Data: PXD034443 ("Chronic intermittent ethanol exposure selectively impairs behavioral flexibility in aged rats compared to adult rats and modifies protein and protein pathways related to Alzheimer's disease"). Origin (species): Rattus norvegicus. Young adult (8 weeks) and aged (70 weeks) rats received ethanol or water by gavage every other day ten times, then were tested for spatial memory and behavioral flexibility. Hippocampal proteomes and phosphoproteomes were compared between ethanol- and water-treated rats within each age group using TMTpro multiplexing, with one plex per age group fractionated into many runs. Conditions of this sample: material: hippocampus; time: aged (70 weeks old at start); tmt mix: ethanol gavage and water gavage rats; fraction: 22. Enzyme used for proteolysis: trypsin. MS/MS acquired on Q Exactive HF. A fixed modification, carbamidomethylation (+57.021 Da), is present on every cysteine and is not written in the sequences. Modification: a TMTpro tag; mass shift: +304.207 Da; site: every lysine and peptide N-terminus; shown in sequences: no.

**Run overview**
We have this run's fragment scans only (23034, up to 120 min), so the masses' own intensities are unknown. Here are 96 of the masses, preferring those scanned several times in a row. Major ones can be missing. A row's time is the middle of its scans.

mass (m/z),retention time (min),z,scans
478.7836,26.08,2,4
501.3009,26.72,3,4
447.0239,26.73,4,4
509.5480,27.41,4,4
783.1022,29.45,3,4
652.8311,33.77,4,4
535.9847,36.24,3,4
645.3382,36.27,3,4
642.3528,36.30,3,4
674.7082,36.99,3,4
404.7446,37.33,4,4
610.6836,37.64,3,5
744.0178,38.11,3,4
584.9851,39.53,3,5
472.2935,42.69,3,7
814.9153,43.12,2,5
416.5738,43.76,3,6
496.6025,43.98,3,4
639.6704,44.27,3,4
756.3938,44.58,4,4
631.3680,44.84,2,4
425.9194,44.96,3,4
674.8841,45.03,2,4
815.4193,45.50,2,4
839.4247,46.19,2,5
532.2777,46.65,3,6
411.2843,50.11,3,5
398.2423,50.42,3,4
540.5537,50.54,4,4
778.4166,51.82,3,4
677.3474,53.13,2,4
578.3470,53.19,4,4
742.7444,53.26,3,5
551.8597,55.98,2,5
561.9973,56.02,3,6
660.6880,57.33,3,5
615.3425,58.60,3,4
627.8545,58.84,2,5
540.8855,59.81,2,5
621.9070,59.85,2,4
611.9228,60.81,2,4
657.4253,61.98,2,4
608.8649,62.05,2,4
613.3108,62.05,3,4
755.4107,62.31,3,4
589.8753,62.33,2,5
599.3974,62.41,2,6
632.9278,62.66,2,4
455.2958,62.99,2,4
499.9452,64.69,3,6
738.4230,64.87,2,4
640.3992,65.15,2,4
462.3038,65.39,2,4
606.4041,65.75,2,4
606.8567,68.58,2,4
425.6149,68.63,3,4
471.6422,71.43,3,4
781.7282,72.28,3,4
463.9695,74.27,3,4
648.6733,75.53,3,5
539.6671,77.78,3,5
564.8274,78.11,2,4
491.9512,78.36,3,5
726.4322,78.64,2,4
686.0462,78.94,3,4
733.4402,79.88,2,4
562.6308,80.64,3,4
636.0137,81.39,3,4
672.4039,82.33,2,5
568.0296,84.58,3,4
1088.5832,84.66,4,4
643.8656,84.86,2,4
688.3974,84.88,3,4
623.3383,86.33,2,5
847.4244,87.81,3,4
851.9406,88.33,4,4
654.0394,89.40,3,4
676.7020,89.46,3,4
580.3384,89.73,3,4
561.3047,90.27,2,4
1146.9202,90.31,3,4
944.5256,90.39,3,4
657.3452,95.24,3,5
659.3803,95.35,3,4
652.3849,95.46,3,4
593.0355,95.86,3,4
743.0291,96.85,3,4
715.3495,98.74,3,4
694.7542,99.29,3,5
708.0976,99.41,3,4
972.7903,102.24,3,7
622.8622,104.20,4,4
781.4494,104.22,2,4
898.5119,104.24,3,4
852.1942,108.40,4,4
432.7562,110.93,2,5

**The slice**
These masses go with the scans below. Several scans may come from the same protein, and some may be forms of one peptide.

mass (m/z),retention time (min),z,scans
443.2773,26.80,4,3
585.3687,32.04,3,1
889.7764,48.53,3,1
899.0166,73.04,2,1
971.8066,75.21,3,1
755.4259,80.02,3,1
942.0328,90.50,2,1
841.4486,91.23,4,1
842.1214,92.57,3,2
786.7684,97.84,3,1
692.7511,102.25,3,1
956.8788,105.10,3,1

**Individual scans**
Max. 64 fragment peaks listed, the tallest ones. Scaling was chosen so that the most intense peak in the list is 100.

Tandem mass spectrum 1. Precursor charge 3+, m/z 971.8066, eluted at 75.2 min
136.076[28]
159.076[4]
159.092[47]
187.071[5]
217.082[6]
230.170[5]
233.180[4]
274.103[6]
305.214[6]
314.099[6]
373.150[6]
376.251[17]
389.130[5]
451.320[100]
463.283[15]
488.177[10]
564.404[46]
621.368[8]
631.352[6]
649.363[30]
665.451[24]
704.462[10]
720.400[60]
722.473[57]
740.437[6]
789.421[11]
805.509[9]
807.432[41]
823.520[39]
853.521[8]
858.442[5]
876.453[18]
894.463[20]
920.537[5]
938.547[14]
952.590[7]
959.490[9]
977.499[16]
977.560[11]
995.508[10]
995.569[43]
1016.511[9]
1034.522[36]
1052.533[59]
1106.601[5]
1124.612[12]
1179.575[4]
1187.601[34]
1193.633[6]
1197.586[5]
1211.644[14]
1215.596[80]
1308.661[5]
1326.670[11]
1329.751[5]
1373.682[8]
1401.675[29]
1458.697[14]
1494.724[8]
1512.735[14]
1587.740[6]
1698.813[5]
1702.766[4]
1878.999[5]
Assigned peaks: y1 (451.320); y2 (564.404); y3 (665.451); y4 (722.473); y5 (823.520); y6 (938.547); y7 (995.569); y8 (1124.612); y9 (1211.644); y10 (1326.670); y12 (1512.735); y13 (1698.813); b1 (376.251); b2 (463.283); b3 (649.363); b4 (720.400); b5 (807.432); b6 (894.463); b7 (995.508); b8 (1052.533); b9 (1215.596); b10 (1401.675); b11 (1458.697); b12 (1587.740); b13 (1702.766); y4-H2O (704.462); y5-H2O (805.509); y6-H2O (920.537); y7-H2O (977.560); y8-H2O (1106.601); y9-H2O (1193.633); y10-H2O (1308.661); y12-H2O (1494.724); b3-H2O (631.352); b5-H2O (789.421); b6-H2O (876.453); b7-H2O (977.499); b8-H2O (1034.522); b9-H2O (1197.586); a3 (621.368); a9 (1187.601); a10 (1373.682); internal-AS (159.076); internal-GE (187.071); internal-SE (217.082); internal-SEG (274.103); internal-WGE (373.150); internal-GEDS (389.130); internal-WGED (488.177); Imm-Y (136.076); Imm-W (159.092); whole tag (305.214)
Top candidate: ASWASSTGYWGEDSEGDTGTIK 99%
Protein: Rap guanine nucleotide exchange factor 2 (Rapgef2, F1M386)

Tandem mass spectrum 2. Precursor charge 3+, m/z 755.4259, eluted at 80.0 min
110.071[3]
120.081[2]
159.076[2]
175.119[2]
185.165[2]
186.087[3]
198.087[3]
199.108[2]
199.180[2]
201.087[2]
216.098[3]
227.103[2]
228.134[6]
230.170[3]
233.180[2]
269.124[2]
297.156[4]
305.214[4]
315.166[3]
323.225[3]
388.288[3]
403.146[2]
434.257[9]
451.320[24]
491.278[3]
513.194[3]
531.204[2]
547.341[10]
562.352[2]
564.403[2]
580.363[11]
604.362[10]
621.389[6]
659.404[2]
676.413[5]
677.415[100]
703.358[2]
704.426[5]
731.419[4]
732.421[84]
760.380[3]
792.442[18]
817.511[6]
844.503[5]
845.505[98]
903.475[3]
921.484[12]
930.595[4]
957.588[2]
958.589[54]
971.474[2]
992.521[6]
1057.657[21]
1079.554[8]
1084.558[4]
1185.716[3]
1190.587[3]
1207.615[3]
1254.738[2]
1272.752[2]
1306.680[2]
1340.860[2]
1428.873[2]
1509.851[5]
Assigned peaks: y1 (451.320); y2 (580.363); y3 (677.415); y4 (792.442); y5 (921.484); y6 (992.521); y7 (1079.554); y8 (1207.615); y9 (1306.680); b1 (434.257); b2 (547.341); b3 (604.362); b4 (732.421); b5 (845.505); b6 (958.589); b7 (1057.657); b8 (1185.716); b9 (1272.752); y2-H2O (562.352); y3-H2O (659.404); y5-H2O (903.475); y8-NH3 (1190.587); b9-H2O (1254.738); a4 (704.426); a5 (817.511); a6 (930.595); internal-SA (159.076); internal-GQ (186.087); internal-QS-H2O (198.087); internal-PE-CO (199.108); internal-AE (201.087); internal-QS (216.098); internal-PE (227.103); internal-VQ (228.134); internal-VQS-H2O (297.156); internal-VQS (315.166); internal-SAED (403.146); whole tag (305.214)
Top candidate: EIGQLIVQSAEDPEK 99%
Protein: DENN domain containing 10 (Dennd10, A0ABK0LUV8)

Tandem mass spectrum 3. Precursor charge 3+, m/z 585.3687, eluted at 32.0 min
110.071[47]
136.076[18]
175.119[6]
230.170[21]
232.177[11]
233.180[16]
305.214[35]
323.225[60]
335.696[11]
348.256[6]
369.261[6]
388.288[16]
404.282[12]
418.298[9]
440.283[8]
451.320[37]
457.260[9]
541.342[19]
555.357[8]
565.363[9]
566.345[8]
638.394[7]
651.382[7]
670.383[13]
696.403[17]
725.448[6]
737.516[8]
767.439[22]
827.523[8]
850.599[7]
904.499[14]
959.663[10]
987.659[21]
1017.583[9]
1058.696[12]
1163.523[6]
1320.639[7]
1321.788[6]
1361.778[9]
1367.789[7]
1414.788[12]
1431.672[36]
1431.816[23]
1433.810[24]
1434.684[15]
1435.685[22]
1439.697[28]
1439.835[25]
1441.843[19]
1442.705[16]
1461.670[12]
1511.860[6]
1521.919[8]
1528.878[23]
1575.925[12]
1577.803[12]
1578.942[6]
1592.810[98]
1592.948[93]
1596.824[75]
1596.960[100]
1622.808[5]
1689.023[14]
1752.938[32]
Assigned peaks: y1 (451.320); y2 (565.363); y3 (696.403); y4 (767.439); y5 (904.499); y6 (1017.583); b1 (737.516); b1^2 (369.261); b2 (850.599); b3 (987.659); b4 (1058.696); a3 (959.663); Imm-H (110.071); whole tag (305.214)
Top candidate: KLHAMNK 99%
Protein: Kinesin-like protein KIF21A (Kif21a, D3ZCG2)

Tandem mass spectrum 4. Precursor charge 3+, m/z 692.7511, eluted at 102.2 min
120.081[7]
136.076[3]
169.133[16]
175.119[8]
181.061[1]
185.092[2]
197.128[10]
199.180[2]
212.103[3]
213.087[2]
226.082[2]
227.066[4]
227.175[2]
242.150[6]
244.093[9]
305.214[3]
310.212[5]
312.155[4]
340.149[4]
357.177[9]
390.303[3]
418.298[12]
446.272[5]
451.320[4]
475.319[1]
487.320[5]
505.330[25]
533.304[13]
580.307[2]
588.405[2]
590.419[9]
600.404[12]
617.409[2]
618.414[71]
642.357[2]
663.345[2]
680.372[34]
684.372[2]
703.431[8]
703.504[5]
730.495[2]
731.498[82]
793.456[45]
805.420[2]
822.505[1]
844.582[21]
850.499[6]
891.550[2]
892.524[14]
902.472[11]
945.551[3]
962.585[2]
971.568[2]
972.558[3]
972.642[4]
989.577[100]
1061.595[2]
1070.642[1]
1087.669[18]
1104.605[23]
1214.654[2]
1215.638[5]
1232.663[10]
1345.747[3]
Assigned peaks: y1 (175.119); y4 (446.272); y5 (533.304); y6 (680.372); y7 (793.456); y8 (892.524); y9 (989.577); y10 (1104.605); y11 (1232.663); y12 (1345.747); b1 (418.298); b2 (505.330); b3 (618.414); b4 (731.498); b5 (844.582); b6 (972.642); b7 (1087.669); y6-NH3 (663.345); y9-H2O (971.568); y9-NH3 (972.558); y11-H2O (1214.654); y11-NH3 (1215.638); b2-H2O (487.320); b3-H2O (600.404); b7-NH3 (1070.642); a1 (390.303); a3 (590.419); a4 (703.504); internal-PV-CO (169.133); internal-DP-CO (185.092); internal-PV (197.128); internal-II-CO (199.180); internal-DP (213.087); internal-II (227.175); internal-LQ (242.150); internal-QD (244.093); internal-PVL (310.212); internal-DPV (312.155); internal-LQD (357.177); Imm-F (120.081); whole tag (305.214)
Top candidate: LSIILQDPVLFSGTIR 99%
Protein: ATP-binding cassette sub-family C member 8 (Abcc8, Q09429)

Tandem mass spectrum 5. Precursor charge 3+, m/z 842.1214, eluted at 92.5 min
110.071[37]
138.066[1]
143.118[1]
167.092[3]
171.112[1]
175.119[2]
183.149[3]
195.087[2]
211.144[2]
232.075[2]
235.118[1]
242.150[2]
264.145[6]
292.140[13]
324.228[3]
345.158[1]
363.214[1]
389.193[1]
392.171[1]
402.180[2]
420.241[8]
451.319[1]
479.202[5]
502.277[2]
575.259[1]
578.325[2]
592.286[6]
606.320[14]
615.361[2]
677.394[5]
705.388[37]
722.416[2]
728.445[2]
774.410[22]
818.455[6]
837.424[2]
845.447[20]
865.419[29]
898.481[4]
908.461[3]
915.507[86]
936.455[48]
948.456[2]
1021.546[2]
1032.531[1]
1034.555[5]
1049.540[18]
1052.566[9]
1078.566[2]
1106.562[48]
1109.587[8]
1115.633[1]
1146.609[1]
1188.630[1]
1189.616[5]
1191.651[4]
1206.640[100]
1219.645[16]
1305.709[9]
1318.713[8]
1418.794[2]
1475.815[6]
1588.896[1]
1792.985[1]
Assigned peaks: y1 (175.119); y3 (392.171); y4 (479.202); y5 (592.286); y7 (818.455); y8 (915.507); y9 (1052.566); y10 (1109.587); y11 (1206.640); y12 (1305.709); y13 (1418.794); y14 (1475.815); y15 (1588.896); b1 (420.241); b2 (606.320); b3 (705.388); b4 (865.419); b5 (936.455); b6 (1049.540); b7 (1106.562); b8 (1219.645); b9 (1318.713); y5-NH3 (575.259); y8-NH3 (898.481); y9-H2O (1034.555); y11-H2O (1188.630); y11-NH3 (1189.616); a2 (578.325); a3 (677.394); a4 (837.424); a5 (908.461); a6 (1021.546); a7 (1078.566); a8 (1191.651); internal-LG-CO (143.118); internal-GH-CO (167.092); internal-LG (171.112); internal-PI-CO (183.149); internal-GH (195.087); internal-PI (211.144); internal-CA (232.075); internal-HP (235.118); internal-ALG (242.150); internal-PGH (292.140); internal-PIL (324.228); internal-CAL (345.158); internal-PGHP (389.193); internal-CALG (402.180); internal-PGHPI (502.277); internal-PGHPIL (615.361); Imm-H (110.071)
Top candidate: DWVCALGLVPGHPILLSGCR 99%
Protein: Kinesin-like protein KIF21A (Kif21a, D3ZCG2)

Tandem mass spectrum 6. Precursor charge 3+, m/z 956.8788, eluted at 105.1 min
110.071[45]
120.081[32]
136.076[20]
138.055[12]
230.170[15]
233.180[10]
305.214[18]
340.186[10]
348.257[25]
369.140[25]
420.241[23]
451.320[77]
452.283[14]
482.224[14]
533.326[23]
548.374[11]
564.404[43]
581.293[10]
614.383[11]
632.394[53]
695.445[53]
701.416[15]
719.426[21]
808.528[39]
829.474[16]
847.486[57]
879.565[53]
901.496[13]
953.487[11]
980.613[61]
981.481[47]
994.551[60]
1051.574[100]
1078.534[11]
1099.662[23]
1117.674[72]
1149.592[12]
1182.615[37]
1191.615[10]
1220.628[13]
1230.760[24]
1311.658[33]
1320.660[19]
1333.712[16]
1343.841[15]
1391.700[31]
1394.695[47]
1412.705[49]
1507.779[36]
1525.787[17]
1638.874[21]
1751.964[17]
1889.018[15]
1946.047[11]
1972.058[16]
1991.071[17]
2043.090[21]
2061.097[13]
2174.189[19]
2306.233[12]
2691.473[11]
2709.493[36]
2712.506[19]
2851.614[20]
Assigned peaks: y1 (451.320); y2 (564.404); y3 (695.445); y4 (808.528); y5 (879.565); y6 (980.613); y7 (1117.674); y8 (1230.760); y9 (1343.841); b1 (420.241); b2 (533.326); b3 (632.394); b4 (719.426); b5 (847.486); b6 (994.551); b7 (1051.574); b8 (1182.615); b9 (1311.658); b10 (1412.705); b11 (1525.787); b12 (1638.874); b13 (1751.964); b14 (1889.018); b16 (2061.097); b17 (2174.189); y7-H2O (1099.662); b3-H2O (614.383); b4-H2O (701.416); b5-H2O (829.474); b10-H2O (1394.695); b11-H2O (1507.779); b15-H2O (1972.058); b16-H2O (2043.090); Imm-H (110.071); Imm-F (120.081); whole tag (305.214)
Top candidate: DIVSQFGMETIILHTALMLK 99%
Protein: DENN domain containing 10 (Dennd10, A0ABK0LUV8)

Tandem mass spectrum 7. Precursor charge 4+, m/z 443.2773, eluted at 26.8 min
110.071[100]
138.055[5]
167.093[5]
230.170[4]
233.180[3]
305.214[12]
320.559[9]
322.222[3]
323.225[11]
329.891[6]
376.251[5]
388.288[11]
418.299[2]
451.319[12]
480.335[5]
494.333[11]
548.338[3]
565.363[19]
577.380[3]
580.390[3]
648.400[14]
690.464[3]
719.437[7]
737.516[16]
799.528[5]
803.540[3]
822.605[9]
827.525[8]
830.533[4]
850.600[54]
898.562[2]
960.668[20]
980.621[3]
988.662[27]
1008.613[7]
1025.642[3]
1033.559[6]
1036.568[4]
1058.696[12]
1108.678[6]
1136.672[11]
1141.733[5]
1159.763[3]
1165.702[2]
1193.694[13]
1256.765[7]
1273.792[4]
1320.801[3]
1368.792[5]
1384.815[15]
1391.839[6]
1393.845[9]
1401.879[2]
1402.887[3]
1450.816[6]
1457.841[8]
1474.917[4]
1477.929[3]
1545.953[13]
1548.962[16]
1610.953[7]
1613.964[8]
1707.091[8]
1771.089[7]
Relative to scan 3, the neutral mass is about 16.00 Da heavier. Recurring here: scan 3's b1, b2, b4, y1 and y2.
Assigned peaks: y1 (451.319); y2 (565.363); b1 (737.516); b2 (850.600); b3^2 (494.333); b3^3 (329.891); b4 (1058.696); y2-NH3 (548.338); y3-CH4SO (648.400); y4-CH4SO (719.437); b5-CH4SO (1141.733); a2 (822.605); Imm-H (110.071); whole tag (305.214)
Top candidate: KLHAM(+15.99)NK 99%
Protein: Kinesin-like protein KIF21A (Kif21a, D3ZCG2)

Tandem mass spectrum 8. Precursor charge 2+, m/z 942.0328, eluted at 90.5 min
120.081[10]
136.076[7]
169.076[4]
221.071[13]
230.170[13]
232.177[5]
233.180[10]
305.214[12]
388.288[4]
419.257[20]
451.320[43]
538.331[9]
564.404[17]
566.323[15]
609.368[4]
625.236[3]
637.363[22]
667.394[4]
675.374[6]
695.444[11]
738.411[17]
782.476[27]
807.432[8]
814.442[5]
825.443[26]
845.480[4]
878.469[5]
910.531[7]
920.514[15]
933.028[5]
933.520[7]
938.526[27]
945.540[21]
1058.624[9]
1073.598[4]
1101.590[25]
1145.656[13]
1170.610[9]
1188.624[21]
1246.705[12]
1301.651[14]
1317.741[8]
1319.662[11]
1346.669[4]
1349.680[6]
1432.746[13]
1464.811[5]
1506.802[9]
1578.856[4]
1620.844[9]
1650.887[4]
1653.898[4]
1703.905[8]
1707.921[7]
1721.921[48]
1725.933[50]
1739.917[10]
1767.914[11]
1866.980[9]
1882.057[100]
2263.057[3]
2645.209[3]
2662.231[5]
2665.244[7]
Assigned peaks: y1 (451.320); y2 (564.404); y3 (695.444); y4 (782.476); y5 (945.540); y6 (1058.624); y7 (1145.656); y8 (1246.705); y9 (1317.741); y10 (1464.811); b1 (419.257); b2 (566.323); b3 (637.363); b4 (738.411); b5 (825.443); b6 (938.526); b7 (1101.590); b8 (1188.624); b9 (1319.662); b10 (1432.746); b5-H2O (807.432); b6-H2O (920.514); b8-H2O (1170.610); b9-H2O (1301.651); a2 (538.331); a3 (609.368); a6 (910.531); a7 (1073.598); precursor-H2O^2 (933.028); precursor-NH3^2 (933.520); Imm-F (120.081); Imm-Y (136.076); whole tag (305.214)
Top candidate: NFATSLYSMIK 99%
Protein: Annexin A5 (Anxa5, P14668)

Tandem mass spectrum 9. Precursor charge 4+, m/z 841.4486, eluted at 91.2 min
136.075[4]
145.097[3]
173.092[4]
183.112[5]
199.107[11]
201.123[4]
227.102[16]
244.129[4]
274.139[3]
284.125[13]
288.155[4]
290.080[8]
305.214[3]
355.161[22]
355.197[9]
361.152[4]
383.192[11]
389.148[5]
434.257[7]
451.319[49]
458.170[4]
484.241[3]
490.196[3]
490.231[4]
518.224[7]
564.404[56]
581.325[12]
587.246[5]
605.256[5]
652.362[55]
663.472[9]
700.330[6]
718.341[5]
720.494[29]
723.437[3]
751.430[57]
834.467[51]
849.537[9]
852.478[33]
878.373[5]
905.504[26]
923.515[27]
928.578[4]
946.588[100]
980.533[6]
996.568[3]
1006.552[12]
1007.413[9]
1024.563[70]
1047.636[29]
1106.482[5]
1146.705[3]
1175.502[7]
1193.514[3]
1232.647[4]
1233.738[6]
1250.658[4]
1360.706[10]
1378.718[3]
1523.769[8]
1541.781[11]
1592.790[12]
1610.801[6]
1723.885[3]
Assigned peaks: y1 (451.319); y2 (564.404); y3 (663.472); y4 (720.494); y5 (849.537); y6 (946.588); y7 (1047.636); y8 (1146.705); y9 (1233.738); b1 (434.257); b2 (581.325); b3 (652.362); b4 (751.430); b5 (852.478); b6 (923.515); b7 (1024.563); b9 (1250.658); b10 (1378.718); b11 (1541.781); y6-H2O (928.578); b5-H2O (834.467); b6-H2O (905.504); b7-H2O (1006.552); b9-H2O (1232.647); b10-H2O (1360.706); b11-H2O (1523.769); b12-H2O (1610.801); b13-H2O (1723.885); a4 (723.437); a7 (996.568); internal-TA-CO (145.097); internal-TA (173.092); internal-VT-H2O (183.112); internal-TP (199.107); internal-VT (201.123); internal-PE (227.102); internal-TAT (274.139); internal-PEG (284.125); internal-SVT (288.155); internal-CE (290.080); internal-PEQ (355.161); internal-SLC (361.152); internal-PEGV (383.192); internal-CEV (389.148); internal-SLCE (490.196); internal-PEQY (518.224); internal-PEQYS (605.256); internal-PEQYSL (718.341); Imm-Y (136.075); whole tag (305.214)
Top candidate: EFAVTATPEQYSLCEVSVTPEGVIK 99%
Protein: Rap guanine nucleotide exchange factor 2 (Rapgef2, F1M386)

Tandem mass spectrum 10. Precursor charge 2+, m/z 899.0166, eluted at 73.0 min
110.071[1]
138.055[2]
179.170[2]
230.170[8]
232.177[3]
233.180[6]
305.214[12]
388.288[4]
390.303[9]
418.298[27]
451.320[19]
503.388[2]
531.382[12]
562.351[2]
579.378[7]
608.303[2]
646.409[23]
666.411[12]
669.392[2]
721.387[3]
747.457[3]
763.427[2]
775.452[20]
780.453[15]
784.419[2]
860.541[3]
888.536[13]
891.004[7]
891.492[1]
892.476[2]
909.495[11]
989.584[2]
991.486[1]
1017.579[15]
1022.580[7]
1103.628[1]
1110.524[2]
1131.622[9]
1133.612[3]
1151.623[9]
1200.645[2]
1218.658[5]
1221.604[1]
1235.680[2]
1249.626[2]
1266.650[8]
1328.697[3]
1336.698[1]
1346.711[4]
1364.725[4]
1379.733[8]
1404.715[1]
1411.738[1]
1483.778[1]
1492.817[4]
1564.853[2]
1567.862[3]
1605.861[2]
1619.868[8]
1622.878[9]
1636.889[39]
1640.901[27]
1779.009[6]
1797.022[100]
Assigned peaks: y1 (451.320); y2 (579.378); y3 (666.411); y4 (780.453); y5 (909.495); y6 (1022.580); y7 (1151.623); y8 (1266.650); y9 (1379.733); b1 (418.298); b2 (531.382); b3 (646.409); b4 (775.452); b5 (888.536); b6 (1017.579); b7 (1131.622); b8 (1218.658); b9 (1346.711); y2-NH3 (562.351); y4-NH3 (763.427); y5-H2O (891.492); y5-NH3 (892.476); y7-H2O (1133.612); y8-NH3 (1249.626); b8-H2O (1200.645); b9-H2O (1328.697); a1 (390.303); a2 (503.388); a4 (747.457); a5 (860.541); a6 (989.584); a7 (1103.628); precursor (1797.022); whole tag (305.214)
Top candidate: LIDELENSQK 99%
Protein: Kinesin-like protein KIF21A (Kif21a, D3ZCG2)

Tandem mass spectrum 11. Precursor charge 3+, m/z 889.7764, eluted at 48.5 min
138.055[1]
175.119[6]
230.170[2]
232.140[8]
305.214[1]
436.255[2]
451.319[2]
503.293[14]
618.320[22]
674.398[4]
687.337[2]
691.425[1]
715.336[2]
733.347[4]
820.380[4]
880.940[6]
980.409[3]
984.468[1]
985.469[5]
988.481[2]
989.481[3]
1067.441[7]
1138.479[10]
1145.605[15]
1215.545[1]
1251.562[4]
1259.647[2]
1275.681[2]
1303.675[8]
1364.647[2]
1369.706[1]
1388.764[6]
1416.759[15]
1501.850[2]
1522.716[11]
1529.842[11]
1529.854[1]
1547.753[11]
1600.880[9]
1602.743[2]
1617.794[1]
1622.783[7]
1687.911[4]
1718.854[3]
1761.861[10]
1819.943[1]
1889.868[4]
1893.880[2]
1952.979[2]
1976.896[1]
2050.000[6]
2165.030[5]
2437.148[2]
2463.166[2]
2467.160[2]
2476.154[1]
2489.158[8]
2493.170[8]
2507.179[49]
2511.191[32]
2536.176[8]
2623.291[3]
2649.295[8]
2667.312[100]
Assigned peaks: y1 (175.119); y4 (503.293); y5 (618.320); y6 (733.347); y7 (820.380); y8 (980.409); y9 (1067.441); y10 (1138.479); y11 (1251.562); y12 (1364.647); y14 (1522.716); y18 (1976.896); b1 (436.255); b3 (691.425); b7 (1145.605); b9 (1303.675); b10 (1416.759); b11 (1529.842); b12 (1600.880); b13 (1687.911); b16 (2050.000); b17 (2165.030); y6-H2O (715.336); b3-NH3 (674.398); a9 (1275.681); a10 (1388.764); a11 (1501.850); precursor (2667.312); whole tag (305.214)
Top candidate: MVRPNQDGTLIASCSN(+0.98)DQTVR 99%
Protein: Platelet-activating factor acetylhydrolase IB subunit alpha (Pafah1b1, P63004)

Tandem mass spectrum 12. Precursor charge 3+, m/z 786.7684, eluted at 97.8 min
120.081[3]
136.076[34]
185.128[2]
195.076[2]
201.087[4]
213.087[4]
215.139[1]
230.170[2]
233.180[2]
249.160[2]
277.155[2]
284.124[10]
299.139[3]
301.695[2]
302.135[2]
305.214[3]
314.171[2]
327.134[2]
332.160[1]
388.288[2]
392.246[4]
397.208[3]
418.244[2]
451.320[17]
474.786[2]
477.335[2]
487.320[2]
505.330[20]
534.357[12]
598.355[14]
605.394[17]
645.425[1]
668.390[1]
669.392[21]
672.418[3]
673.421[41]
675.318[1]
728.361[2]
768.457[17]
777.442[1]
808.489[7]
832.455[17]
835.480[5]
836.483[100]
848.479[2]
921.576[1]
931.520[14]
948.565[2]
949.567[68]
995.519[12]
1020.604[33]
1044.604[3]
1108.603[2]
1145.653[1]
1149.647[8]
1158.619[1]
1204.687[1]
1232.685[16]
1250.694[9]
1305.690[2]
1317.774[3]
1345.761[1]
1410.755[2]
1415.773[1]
Assigned peaks: y1 (451.320); y2 (598.355); y3 (669.392); y4 (832.455); y5 (995.519); y6 (1108.603); b1 (392.246); b2 (505.330); b4 (673.421); b5 (836.483); b6 (949.567); b7 (1020.604); b8 (1149.647); b9 (1250.694); y2-CH4SO (534.357); y3-CH4SO (605.394); y4-CH4SO (768.457); y5-CH4SO (931.520); y6-CH4SO (1044.604); y7-CH4SO (1145.653); b2-H2O (487.320); b9-H2O (1232.685); b10-H2O (1345.761); a2 (477.335); a4 (645.425); a5 (808.489); a6 (921.576); internal-LA (185.128); internal-AE (201.087); internal-TL (215.139); internal-YL-CO (249.160); internal-YL (277.155); internal-AET-H2O (284.124); internal-YY-CO (299.139); internal-AET (302.135); internal-LAE (314.171); internal-YY (327.134); internal-PAY (332.160); Imm-Y (136.076); whole tag (305.214)
Top candidate: SIPAYLAETLYYAM(+15.99)K 99%
Protein: Annexin A5 (Anxa5, P14668)

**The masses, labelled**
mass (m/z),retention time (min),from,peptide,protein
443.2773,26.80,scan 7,KLHAM(+15.99)NK,Kif21a
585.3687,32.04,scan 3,KLHAMNK,Kif21a
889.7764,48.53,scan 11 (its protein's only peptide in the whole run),MVRPNQDGTLIASCSN(+0.98)DQTVR,Pafah1b1 (rests on one peptide)
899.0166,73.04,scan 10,LIDELENSQK,Kif21a
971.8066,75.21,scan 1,ASWASSTGYWGEDSEGDTGTIK,Rapgef2
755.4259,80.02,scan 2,EIGQLIVQSAEDPEK,Dennd10
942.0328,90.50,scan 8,NFATSLYSMIK,Anxa5
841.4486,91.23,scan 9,EFAVTATPEQYSLCEVSVTPEGVIK,Rapgef2
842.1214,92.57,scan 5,DWVCALGLVPGHPILLSGCR,Kif21a
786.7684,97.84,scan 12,SIPAYLAETLYYAM(+15.99)K,Anxa5
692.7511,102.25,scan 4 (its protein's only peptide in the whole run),LSIILQDPVLFSGTIR,Abcc8 (rests on one peptide)
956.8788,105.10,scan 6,DIVSQFGMETIILHTALMLK,Dennd10

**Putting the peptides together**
- Scans 1 and 9: 2 peptides of Rap guanine nucleotide exchange factor 2 (Rapgef2, F1M386). These scans cover residues 640-664 and 1323-1344 of its 1496 residues.
- Scans 2 and 6: 2 peptides of DENN domain containing 10 (Dennd10, A0ABK0LUV8). These scans cover residues 181-200 and 298-312 of its 418 residues.
- Scans 3, 5, 7 and 10: 3 peptides of Kinesin-like protein KIF21A (Kif21a, D3ZCG2). These scans cover residues 662-671, 726-732 and 1583-1602 of its 1672 residues.
- Scans 8 and 12: 2 peptides of Annexin A5 (Anxa5, P14668). These scans cover residues 244-258 and 289-299 of its 319 residues.